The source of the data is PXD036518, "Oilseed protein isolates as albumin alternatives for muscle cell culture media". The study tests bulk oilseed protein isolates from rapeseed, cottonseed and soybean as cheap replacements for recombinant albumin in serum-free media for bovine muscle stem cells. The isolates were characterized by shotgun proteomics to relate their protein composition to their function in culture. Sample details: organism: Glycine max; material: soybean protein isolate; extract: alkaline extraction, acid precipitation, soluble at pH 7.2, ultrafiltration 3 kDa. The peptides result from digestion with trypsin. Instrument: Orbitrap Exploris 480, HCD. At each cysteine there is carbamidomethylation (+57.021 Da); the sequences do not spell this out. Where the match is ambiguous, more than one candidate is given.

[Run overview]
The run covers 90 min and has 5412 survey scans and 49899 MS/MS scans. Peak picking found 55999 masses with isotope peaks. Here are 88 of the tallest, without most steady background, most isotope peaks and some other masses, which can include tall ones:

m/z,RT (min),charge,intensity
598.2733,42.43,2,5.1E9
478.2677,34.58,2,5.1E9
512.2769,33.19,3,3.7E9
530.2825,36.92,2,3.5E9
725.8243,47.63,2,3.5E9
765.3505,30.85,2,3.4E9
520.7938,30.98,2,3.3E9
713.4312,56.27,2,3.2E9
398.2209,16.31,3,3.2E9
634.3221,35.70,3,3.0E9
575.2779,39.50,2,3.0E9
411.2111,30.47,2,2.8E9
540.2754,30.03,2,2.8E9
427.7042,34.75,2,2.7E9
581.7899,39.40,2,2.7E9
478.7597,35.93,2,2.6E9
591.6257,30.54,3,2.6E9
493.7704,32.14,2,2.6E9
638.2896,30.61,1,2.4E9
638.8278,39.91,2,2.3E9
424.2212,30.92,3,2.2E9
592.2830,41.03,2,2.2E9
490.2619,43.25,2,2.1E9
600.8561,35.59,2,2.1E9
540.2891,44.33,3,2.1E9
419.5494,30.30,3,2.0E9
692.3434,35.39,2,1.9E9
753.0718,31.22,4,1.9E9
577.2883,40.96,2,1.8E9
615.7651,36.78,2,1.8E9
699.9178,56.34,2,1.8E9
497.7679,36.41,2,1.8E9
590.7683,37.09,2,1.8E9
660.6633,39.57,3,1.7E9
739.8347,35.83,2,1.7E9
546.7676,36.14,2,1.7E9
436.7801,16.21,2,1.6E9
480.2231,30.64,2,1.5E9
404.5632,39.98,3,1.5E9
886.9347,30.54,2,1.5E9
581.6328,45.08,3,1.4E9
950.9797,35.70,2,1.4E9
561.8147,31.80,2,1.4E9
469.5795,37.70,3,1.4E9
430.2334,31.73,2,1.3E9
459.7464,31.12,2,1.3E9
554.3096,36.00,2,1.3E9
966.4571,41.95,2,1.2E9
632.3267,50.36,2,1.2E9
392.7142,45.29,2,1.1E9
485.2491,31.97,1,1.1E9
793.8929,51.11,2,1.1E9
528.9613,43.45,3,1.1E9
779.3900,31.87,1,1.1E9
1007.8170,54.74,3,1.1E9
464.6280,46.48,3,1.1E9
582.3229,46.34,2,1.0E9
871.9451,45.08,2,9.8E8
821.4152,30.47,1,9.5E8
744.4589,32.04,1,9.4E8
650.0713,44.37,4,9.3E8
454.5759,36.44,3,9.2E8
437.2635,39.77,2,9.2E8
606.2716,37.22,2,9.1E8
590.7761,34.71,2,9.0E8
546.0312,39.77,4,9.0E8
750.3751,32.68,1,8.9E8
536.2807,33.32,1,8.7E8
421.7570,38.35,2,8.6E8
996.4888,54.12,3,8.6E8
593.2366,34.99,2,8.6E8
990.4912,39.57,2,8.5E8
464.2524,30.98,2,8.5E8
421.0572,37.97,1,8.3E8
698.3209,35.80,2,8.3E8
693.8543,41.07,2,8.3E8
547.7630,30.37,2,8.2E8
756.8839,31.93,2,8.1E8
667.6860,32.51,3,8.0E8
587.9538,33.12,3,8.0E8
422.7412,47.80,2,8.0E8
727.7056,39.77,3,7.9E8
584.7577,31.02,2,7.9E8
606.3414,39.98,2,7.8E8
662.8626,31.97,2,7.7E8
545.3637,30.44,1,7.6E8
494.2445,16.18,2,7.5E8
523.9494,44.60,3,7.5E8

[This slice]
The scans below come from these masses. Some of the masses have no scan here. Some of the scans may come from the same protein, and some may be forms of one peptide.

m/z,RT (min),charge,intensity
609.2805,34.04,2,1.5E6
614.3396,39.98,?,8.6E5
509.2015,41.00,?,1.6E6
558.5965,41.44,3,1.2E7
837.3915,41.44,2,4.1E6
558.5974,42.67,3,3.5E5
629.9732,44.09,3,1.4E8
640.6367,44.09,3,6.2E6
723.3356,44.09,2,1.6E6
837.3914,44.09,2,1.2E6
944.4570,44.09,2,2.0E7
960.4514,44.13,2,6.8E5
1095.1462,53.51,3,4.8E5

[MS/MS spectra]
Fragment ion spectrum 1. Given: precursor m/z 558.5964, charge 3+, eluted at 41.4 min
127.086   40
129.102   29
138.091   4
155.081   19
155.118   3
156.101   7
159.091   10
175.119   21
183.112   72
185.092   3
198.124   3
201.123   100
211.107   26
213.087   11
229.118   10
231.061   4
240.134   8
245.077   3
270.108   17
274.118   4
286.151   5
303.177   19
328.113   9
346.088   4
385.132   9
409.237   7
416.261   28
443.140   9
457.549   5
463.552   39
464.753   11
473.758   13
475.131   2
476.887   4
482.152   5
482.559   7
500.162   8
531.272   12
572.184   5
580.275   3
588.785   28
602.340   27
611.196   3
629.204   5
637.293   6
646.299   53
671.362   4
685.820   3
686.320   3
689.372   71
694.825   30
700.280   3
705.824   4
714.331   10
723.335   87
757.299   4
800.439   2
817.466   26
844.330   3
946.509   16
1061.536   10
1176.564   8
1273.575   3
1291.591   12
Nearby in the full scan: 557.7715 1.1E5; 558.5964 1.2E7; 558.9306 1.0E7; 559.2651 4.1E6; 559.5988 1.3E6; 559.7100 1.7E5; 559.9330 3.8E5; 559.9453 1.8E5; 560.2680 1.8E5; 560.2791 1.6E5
Peptide: EVGPDDDEKSWLQR (very strong)
Source protein: Sucrose-binding protein (SBP, Q04672)
Annotated peaks: GP-CO internal 127.086 | GP internal 155.081 | immonium W 159.091 | y1 175.119 | PD-CO internal 185.092 | a2 201.123 | b2-H2O 211.107 | PD internal 213.087 | b2 229.118 | DD internal 231.061 | DE internal 245.077 | GPD internal 270.108 | SW internal 274.118 | y2-NH3 286.151 | y2 303.177 | PDD internal 328.113 | DDD internal 346.088 | GPDD internal 385.132 | y6 2+ 409.237 | y3 416.261 | PDDD internal 443.140 | y11 3+ 463.552 | y7-H2O 2+ 464.753 | y7 2+ 473.758 | DDDE internal 475.131 | y12 3+ 482.559 | y8 2+ 531.272 | PDDDE internal 572.184 | y9-NH3 2+ 580.275 | y9 2+ 588.785 | y4 602.340 | y10-H2O 2+ 637.293 | y10 2+ 646.299 | y5-H2O 671.362 | y11-H2O 2+ 685.820 | y11-H2O 2+ isotope 686.320 | y5 689.372 | y11 2+ 694.825 | PDDDEK internal 700.280 | y12-H2O 2+ 714.331 | y12 2+ 723.335 | y6-NH3 800.439 | y6 817.466 | y7 946.509 | y8 1061.536 | y9 1176.564 | y10-H2O 1273.575 | y10 1291.591

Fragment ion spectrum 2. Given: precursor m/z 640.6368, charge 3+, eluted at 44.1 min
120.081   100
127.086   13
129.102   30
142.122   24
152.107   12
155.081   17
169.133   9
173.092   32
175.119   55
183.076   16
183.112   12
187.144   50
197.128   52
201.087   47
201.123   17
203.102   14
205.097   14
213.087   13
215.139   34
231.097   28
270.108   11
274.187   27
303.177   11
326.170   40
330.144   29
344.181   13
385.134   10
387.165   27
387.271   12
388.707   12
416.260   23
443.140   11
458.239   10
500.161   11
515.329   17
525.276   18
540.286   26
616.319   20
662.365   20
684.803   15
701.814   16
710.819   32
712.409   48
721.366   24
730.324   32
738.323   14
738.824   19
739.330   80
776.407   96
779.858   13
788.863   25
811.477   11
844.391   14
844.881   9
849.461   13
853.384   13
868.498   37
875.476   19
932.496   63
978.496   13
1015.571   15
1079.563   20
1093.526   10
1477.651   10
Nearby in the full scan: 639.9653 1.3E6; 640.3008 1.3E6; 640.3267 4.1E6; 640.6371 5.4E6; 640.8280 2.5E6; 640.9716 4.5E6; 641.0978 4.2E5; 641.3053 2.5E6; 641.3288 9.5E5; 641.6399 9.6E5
Relative to scan 1, this peptide measures about 246.12 Da heavier. The peaks in common include scan 1's y1, y2 and y3.
Peptide: LTEVGPDDDEKSW(diox)LQR (strong)
Source protein: Sucrose-binding protein (SBP, Q04672)
Annotated peaks: y1 175.119 | a2 187.144 | b2-H2O 197.128 | b2 215.139 | GPD internal 270.108 | y2 303.177 | b3-H2O 326.170 | b3 344.181 | GPDD internal 385.134 | y3 416.260 | PDDD internal 443.140 | y4-H2O 616.319 | y11-H2O 2+ 701.814 | y11 2+ 710.819 | y5 721.366 | y12-H2O 2+ 730.324 | y12 2+ 739.330 | y13-H2O 2+ 779.858 | y13 2+ 788.863 | y6 849.461 | y14 2+ 853.384 | y7 978.496 | y8 1093.526 | y12 1477.651

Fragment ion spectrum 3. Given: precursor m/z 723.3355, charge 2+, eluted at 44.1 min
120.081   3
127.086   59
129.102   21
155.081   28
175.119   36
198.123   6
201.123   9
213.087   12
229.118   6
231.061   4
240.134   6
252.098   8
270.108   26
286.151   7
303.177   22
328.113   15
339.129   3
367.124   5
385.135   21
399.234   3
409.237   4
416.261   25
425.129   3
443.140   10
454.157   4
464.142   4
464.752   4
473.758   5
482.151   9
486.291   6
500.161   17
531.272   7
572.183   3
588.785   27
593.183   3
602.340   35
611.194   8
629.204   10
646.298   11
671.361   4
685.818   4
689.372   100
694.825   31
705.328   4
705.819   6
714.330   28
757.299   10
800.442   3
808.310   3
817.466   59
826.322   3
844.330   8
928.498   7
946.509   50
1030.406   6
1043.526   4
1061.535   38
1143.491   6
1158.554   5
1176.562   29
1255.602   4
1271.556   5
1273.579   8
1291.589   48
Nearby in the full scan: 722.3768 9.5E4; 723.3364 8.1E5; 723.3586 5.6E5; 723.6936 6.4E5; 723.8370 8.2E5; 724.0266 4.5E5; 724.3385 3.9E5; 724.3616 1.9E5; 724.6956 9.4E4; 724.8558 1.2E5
Against scan 1, the neutral mass is about 228.11 Da lighter. Recurring here: that scan's y7 2+, y8, y8 2+, y9, y9 2+, y10, y10 2+ and y11 2+.
Peptide: GPDDDEKSWLQR (very strong)
Source protein: Sucrose-binding protein (SBP, Q04672)
Annotated peaks: a2 127.086 | b2 155.081 | y1 175.119 | PD internal 213.087 | DD internal 231.061 | b3-H2O 252.098 | b3 270.108 | y2-NH3 286.151 | y2 303.177 | PDD internal 328.113 | b4-H2O 367.124 | b4 385.135 | y3-NH3 399.234 | y6 2+ 409.237 | y3 416.261 | PDDD internal 443.140 | y7-H2O 2+ 464.752 | y7 2+ 473.758 | b5-H2O 482.151 | b5 500.161 | y8 2+ 531.272 | PDDDE internal 572.183 | y9 2+ 588.785 | y4 602.340 | b6-H2O 611.194 | b6 629.204 | y10 2+ 646.298 | y5-H2O 671.361 | y11-H2O 2+ 685.818 | y5 689.372 | y11 2+ 694.825 | precursor-H2O 2+ 714.330 | b7 757.299 | y6-NH3 800.442 | y6 817.466 | b8-H2O 826.322 | b8 844.330 | y7-H2O 928.498 | y7 946.509 | b9 1030.406 | y8-H2O 1043.526 | y8 1061.535 | b10 1143.491 | y9-H2O 1158.554 | y9 1176.562 | b11 1271.556 | y10-H2O 1273.579 | y10 1291.589

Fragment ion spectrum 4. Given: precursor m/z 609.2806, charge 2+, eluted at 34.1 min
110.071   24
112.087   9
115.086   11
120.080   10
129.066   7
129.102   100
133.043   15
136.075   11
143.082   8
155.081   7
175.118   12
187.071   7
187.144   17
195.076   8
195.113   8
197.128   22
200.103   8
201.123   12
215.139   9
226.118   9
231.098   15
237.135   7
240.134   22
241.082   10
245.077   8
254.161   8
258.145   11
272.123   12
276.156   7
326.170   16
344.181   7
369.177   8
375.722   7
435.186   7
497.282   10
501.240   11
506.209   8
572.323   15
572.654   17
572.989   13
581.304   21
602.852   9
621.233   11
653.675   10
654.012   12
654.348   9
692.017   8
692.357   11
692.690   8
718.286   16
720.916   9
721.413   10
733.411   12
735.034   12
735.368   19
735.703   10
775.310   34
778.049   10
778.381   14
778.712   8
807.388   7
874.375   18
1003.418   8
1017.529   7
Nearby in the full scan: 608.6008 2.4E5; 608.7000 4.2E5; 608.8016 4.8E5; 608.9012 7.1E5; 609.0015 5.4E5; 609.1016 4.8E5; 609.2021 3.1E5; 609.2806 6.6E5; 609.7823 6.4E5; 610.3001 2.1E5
Compared with scan 2, this peptide measures about 702.34 Da lighter. Shared peaks include that scan's b2 and b3. Moved by the same mass: that scan's y7 to 276.156 (y2 here), y12 to 775.310 (y7 here).
Peptide: LTEVGPDDDEK (very strong)
Source protein: Sucrose-binding protein (SBP, Q04672)
Annotated peaks: y1-H2O 129.102 | a2 187.144 | b2-H2O 197.128 | b2 215.139 | y2-H2O 258.145 | y2 276.156 | b3-H2O 326.170 | b3 344.181 | VGPD internal 369.177 | y4 506.209 | y5 621.233 | y6 718.286 | y7 775.310 | y8 874.375 | y9 1003.418

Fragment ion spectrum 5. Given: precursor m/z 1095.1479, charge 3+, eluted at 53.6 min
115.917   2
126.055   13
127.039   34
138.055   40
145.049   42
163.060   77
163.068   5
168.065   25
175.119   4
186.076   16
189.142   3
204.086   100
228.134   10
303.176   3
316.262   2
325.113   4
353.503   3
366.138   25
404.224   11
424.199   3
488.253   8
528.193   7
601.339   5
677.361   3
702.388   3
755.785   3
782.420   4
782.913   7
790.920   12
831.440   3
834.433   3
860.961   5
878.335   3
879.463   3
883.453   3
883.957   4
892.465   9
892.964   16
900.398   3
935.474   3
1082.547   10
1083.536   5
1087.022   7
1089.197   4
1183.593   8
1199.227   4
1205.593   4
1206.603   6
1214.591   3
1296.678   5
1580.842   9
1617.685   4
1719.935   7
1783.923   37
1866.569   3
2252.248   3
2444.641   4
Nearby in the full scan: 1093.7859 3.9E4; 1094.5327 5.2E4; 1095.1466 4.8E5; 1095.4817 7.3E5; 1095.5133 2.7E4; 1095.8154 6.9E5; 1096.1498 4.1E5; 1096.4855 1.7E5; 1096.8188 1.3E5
Peptide: LNLM(ox)LTFTN(HexNAc2Hex8)ITQR (strong)
Source protein: Sucrose-binding protein (SBP, Q04672)
Annotated peaks: ox HexNAc fragment 138.055 | ox HexNAc-2H2O 168.065 | y1 175.119 | ox HexNAc-H2O 186.076 | ox HexNAc 204.086 | b2 228.134 | y2 303.176 | ox HexHexNAc 366.138 | y3 404.224 | b4 488.253 | ox Hex2HexNAc 528.193 | b5 601.339 | y11 2+ 677.361 | b6 702.388 | Y0 2+ 790.920 | b7-H2O 831.440 | y7 879.463 | Y1 2+ 892.465 | Y1 2+ isotope 892.964 | Y0 1580.842 | Y1 1783.923

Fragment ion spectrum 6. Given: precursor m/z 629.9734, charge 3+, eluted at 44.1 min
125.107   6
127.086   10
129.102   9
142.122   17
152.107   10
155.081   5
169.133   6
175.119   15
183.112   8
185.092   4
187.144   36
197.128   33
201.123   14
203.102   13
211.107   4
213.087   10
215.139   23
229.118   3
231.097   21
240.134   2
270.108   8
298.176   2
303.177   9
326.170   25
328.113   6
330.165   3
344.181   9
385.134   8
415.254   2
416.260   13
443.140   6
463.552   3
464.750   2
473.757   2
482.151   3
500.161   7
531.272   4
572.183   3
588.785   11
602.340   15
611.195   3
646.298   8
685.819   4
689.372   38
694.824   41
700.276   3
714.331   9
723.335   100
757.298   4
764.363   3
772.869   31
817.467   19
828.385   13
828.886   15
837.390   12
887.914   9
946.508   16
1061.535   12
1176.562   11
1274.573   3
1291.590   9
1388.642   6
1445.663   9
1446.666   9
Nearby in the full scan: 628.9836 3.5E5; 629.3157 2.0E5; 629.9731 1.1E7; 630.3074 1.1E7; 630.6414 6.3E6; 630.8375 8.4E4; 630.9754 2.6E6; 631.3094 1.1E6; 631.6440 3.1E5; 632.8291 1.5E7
Against scan 2, the neutral mass is about 31.99 Da lighter. Recurring here: scan 2's b2, b3, y1, y2 and y3. Moved by the same mass, divided by the ion's charge: that scan's y5 to 689.372, y6 to 817.467, y7 to 946.508, y8 to 1061.535, y11 2+ to 694.824.
Peptide: LTEVGPDDDEKSWLQR (very strong)
Source protein: Sucrose-binding protein (SBP, Q04672)
Annotated peaks: GP-CO internal 127.086 | GP internal 155.081 | y1 175.119 | PD-CO internal 185.092 | a2 187.144 | b2-H2O 197.128 | EV-CO internal 201.123 | TE-CO internal 203.102 | EV-H2O internal 211.107 | PD internal 213.087 | b2 215.139 | EV internal 229.118 | TE internal 231.097 | GPD internal 270.108 | y2 303.177 | b3-H2O 326.170 | PDD internal 328.113 | TEV internal 330.165 | b3 344.181 | GPDD internal 385.134 | y3 416.260 | PDDD internal 443.140 | y7-H2O 2+ 464.750 | y7 2+ 473.757 | y8 2+ 531.272 | PDDDE internal 572.183 | y9 2+ 588.785 | y4 602.340 | y10 2+ 646.298 | y11-H2O 2+ 685.819 | y5 689.372 | y11 2+ 694.824 | PDDDEK internal 700.276 | y12-H2O 2+ 714.331 | y12 2+ 723.335 | y13-NH3 2+ 764.363 | y13 2+ 772.869 | y6 817.467 | y14-H2O 2+ 828.385 | y14-H2O 2+ isotope 828.886 | y14 2+ 837.390 | y15 2+ 887.914 | y7 946.508 | y8 1061.535 | y9 1176.562 | y10-NH3 1274.573 | y10 1291.590 | y11 1388.642 | y12 1445.663 | y12 isotope 1446.666

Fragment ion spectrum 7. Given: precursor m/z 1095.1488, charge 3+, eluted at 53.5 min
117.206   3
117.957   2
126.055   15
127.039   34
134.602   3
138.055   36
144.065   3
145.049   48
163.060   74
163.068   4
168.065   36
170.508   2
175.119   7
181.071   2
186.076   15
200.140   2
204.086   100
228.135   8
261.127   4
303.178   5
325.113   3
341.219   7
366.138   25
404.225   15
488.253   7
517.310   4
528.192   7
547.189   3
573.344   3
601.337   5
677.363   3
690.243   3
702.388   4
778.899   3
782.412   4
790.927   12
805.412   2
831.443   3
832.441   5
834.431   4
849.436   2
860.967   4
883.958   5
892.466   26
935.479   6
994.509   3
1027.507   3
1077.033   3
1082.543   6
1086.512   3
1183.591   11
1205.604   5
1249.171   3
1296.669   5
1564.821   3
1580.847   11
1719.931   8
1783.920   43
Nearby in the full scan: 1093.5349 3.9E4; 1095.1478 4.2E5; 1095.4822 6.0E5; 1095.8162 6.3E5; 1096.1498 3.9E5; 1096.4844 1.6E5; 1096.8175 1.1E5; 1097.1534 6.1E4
Peptide: LNLM(ox)LTFTN(HexNAc2Hex8)ITQR (strong)
Source protein: Sucrose-binding protein (SBP, Q04672)
Annotated peaks: ox HexNAc fragment 138.055 | ox HexNAc fragment 144.065 | ox HexNAc-2H2O 168.065 | y1 175.119 | ox HexNAc-H2O 186.076 | a2 200.140 | ox HexNAc 204.086 | b2 228.135 | LM(ox) internal 261.127 | y2 303.178 | b3 341.219 | ox HexHexNAc 366.138 | y3 404.225 | b4 488.253 | y4 517.310 | ox Hex2HexNAc 528.192 | a5 573.344 | b5 601.337 | y11 2+ 677.363 | b6 702.388 | Y0 2+ 790.927 | b7-H2O 831.443 | Y1 2+ 892.466 | Y0 1580.847 | Y1 1783.920

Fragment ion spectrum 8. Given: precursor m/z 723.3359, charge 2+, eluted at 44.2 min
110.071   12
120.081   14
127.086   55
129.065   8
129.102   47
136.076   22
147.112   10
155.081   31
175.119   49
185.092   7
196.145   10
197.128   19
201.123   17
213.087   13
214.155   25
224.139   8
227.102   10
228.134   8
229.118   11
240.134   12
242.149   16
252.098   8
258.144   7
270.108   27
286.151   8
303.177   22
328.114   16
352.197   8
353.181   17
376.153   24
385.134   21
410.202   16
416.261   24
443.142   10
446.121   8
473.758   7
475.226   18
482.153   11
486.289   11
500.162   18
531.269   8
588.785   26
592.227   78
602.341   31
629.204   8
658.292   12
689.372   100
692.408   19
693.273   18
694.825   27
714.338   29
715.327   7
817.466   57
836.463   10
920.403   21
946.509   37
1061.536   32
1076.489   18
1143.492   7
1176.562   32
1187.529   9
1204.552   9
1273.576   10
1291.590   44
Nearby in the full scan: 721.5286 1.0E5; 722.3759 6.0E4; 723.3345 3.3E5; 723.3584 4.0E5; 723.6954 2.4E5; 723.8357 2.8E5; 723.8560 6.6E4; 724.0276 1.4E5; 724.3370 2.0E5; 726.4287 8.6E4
Same precursor as scan 3 and at about the same time. Shared peaks include that scan's y7, y7 2+, y8, y8 2+, y9, y9 2+, y10 and y11 2+.
Peptide: GPDDDEKSWLQR (very strong)
Source protein: Sucrose-binding protein (SBP, Q04672)
Annotated peaks: a2 127.086 | b2 155.081 | y1 175.119 | PD-CO internal 185.092 | PD internal 213.087 | LQ-CO internal 214.155 | EK-H2O internal 240.134 | LQ internal 242.149 | b3-H2O 252.098 | EK internal 258.144 | b3 270.108 | y2-NH3 286.151 | y2 303.177 | PDD internal 328.114 | b4 385.134 | y3 416.261 | PDDD internal 443.142 | y7 2+ 473.758 | b5-H2O 482.153 | b5 500.162 | y8 2+ 531.269 | y9 2+ 588.785 | y4 602.341 | b6 629.204 | y5 689.372 | y11 2+ 694.825 | y6 817.466 | y7 946.509 | y8 1061.536 | b10 1143.492 | y9 1176.562 | y10-H2O 1273.576 | y10 1291.590

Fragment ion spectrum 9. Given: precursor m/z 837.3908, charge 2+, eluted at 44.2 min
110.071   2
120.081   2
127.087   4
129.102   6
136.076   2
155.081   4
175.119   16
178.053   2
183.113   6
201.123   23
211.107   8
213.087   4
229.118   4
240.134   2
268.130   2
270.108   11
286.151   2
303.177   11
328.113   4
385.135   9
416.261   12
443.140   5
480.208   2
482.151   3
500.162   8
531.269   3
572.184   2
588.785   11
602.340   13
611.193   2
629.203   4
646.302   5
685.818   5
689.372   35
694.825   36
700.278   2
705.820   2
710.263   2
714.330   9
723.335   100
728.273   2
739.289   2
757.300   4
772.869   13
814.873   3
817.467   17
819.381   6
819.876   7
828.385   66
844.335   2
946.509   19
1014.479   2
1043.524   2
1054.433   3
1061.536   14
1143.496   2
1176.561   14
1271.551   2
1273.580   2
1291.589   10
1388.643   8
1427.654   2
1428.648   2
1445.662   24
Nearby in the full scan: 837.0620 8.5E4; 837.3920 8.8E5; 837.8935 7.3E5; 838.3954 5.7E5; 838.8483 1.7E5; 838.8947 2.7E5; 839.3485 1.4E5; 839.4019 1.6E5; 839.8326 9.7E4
The same neutral mass as scan 1, in a different charge state, but 3 min later. Recurring here: that scan's y8, y8 2+, y9, y9 2+, y10, y10 2+, y11 2+ and y12 2+.
Peptide: EVGPDDDEKSWLQR (very strong)
Source protein: Sucrose-binding protein (SBP, Q04672)
Annotated peaks: GP-CO internal 127.087 | GP internal 155.081 | y1 175.119 | a2 201.123 | b2-H2O 211.107 | PD internal 213.087 | b2 229.118 | b3-H2O 268.130 | GPD internal 270.108 | y2-NH3 286.151 | y2 303.177 | PDD internal 328.113 | GPDD internal 385.135 | y3 416.261 | PDDD internal 443.140 | b5-H2O 480.208 | y8 2+ 531.269 | PDDDE internal 572.184 | y9 2+ 588.785 | y4 602.340 | y10 2+ 646.302 | y11-H2O 2+ 685.818 | y5 689.372 | y11 2+ 694.825 | a7 700.278 | b7-H2O 710.263 | y12-H2O 2+ 714.330 | y12 2+ 723.335 | b7 728.273 | y13 2+ 772.869 | y6 817.467 | precursor-H2O 2+ 828.385 | y7 946.509 | y8-H2O 1043.524 | b10-H2O 1054.433 | y8 1061.536 | y9 1176.561 | y10-H2O 1273.580 | y10 1291.589 | y11 1388.643 | y12-H2O 1427.654 | y12-NH3 1428.648 | y12 1445.662

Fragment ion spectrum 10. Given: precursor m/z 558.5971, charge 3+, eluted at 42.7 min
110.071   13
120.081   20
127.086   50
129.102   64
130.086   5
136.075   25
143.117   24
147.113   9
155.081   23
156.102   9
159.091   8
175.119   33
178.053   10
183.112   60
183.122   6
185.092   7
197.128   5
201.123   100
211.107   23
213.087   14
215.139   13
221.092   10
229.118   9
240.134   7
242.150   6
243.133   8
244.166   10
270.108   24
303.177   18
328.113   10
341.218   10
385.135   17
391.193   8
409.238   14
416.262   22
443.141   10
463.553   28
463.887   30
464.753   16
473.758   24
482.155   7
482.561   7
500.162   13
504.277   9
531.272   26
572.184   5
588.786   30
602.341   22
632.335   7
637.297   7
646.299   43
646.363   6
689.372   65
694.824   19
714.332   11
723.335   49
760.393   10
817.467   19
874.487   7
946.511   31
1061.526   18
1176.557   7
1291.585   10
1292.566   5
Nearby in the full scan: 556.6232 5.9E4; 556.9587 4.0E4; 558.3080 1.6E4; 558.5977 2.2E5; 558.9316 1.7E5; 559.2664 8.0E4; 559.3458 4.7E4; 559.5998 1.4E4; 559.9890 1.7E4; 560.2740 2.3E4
Same precursor as scan 1. Shared peaks include that scan's y9, y9 2+, y10, y10 2+, y11 2+, y11 3+, y12 2+ and y12 3+.
Peptide: EVGPDDDEKSWLQR (very strong)
Source protein: Sucrose-binding protein (SBP, Q04672)
Annotated peaks: GP-CO internal 127.086 | GP internal 155.081 | immonium W 159.091 | y1 175.119 | PD-CO internal 185.092 | a2 201.123 | b2-H2O 211.107 | PD internal 213.087 | b2 229.118 | LQ internal 242.150 | GPD internal 270.108 | y2 303.177 | PDD internal 328.113 | GPDD internal 385.135 | y6 2+ 409.238 | y3 416.262 | PDDD internal 443.141 | y11 3+ 463.553 | y11 3+ isotope 463.887 | y7-H2O 2+ 464.753 | y7 2+ 473.758 | y12 3+ 482.561 | y8 2+ 531.272 | PDDDE internal 572.184 | y9 2+ 588.786 | y4 602.341 | y10-H2O 2+ 637.297 | y10 2+ 646.299 | y5 689.372 | y11 2+ 694.824 | y12-H2O 2+ 714.332 | y12 2+ 723.335 | y6 817.467 | y7 946.511 | y8 1061.526 | y9 1176.557 | y10 1291.585

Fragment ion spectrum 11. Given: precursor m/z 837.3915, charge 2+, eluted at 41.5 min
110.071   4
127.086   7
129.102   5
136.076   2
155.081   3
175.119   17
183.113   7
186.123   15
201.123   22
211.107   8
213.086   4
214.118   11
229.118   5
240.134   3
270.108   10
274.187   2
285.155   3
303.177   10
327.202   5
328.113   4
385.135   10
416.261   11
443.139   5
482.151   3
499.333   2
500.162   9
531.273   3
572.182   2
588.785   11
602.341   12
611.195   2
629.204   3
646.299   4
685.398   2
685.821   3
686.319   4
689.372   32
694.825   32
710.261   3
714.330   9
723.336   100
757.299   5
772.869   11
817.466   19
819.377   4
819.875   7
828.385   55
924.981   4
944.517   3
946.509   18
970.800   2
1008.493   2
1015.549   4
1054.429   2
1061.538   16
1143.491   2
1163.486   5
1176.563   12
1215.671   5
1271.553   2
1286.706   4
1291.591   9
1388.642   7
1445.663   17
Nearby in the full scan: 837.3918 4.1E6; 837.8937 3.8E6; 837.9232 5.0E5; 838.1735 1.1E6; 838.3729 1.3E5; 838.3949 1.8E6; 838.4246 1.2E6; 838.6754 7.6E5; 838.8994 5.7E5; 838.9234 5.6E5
The same neutral mass as scan 10, in a different charge state. The peaks in common include that scan's y8, y8 2+, y9, y9 2+, y10, y10 2+, y11 2+ and y12 2+.
Peptide: EVGPDDDEKSWLQR (very strong)
Source protein: Sucrose-binding protein (SBP, Q04672)
Annotated peaks: GP-CO internal 127.086 | GP internal 155.081 | y1 175.119 | a2 201.123 | b2-H2O 211.107 | PD internal 213.086 | b2 229.118 | GPD internal 270.108 | y2 303.177 | PDD internal 328.113 | GPDD internal 385.135 | y3 416.261 | PDDD internal 443.139 | y8 2+ 531.273 | PDDDE internal 572.182 | y9 2+ 588.785 | y4 602.341 | y10 2+ 646.299 | y11-H2O 2+ 685.821 | y11-H2O 2+ isotope 686.319 | y5 689.372 | y11 2+ 694.825 | b7-H2O 710.261 | y12-H2O 2+ 714.330 | y12 2+ 723.336 | y13 2+ 772.869 | y6 817.466 | precursor-H2O 2+ 828.385 | y7 946.509 | b10-H2O 1054.429 | y8 1061.538 | y9 1176.563 | y10 1291.591 | y11 1388.642 | y12 1445.663

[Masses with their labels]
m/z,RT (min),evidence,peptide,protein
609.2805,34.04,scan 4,LTEVGPDDDEK,SBP
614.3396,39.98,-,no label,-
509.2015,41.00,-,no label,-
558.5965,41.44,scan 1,EVGPDDDEKSWLQR,SBP
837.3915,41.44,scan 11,EVGPDDDEKSWLQR,SBP
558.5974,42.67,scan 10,EVGPDDDEKSWLQR,SBP
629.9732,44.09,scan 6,LTEVGPDDDEKSWLQR,SBP
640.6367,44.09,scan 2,LTEVGPDDDEKSW(diox)LQR,SBP
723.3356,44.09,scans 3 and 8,GPDDDEKSWLQR,SBP
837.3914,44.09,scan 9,EVGPDDDEKSWLQR,SBP
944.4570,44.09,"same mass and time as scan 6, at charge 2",LTEVGPDDDEKSWLQR,SBP
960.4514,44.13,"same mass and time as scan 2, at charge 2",LTEVGPDDDEKSW(diox)LQR,SBP
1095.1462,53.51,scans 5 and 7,LNLM(ox)LTFTN(HexNAc2Hex8)ITQR,SBP

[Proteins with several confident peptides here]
- Scans 1, 2, 3, 4, 5, 6, 7, 8, 9, 10 and 11: 5 peptides of Sucrose-binding protein (SBP, Q04672). These scans cover residues 328-356 of its 524 residues.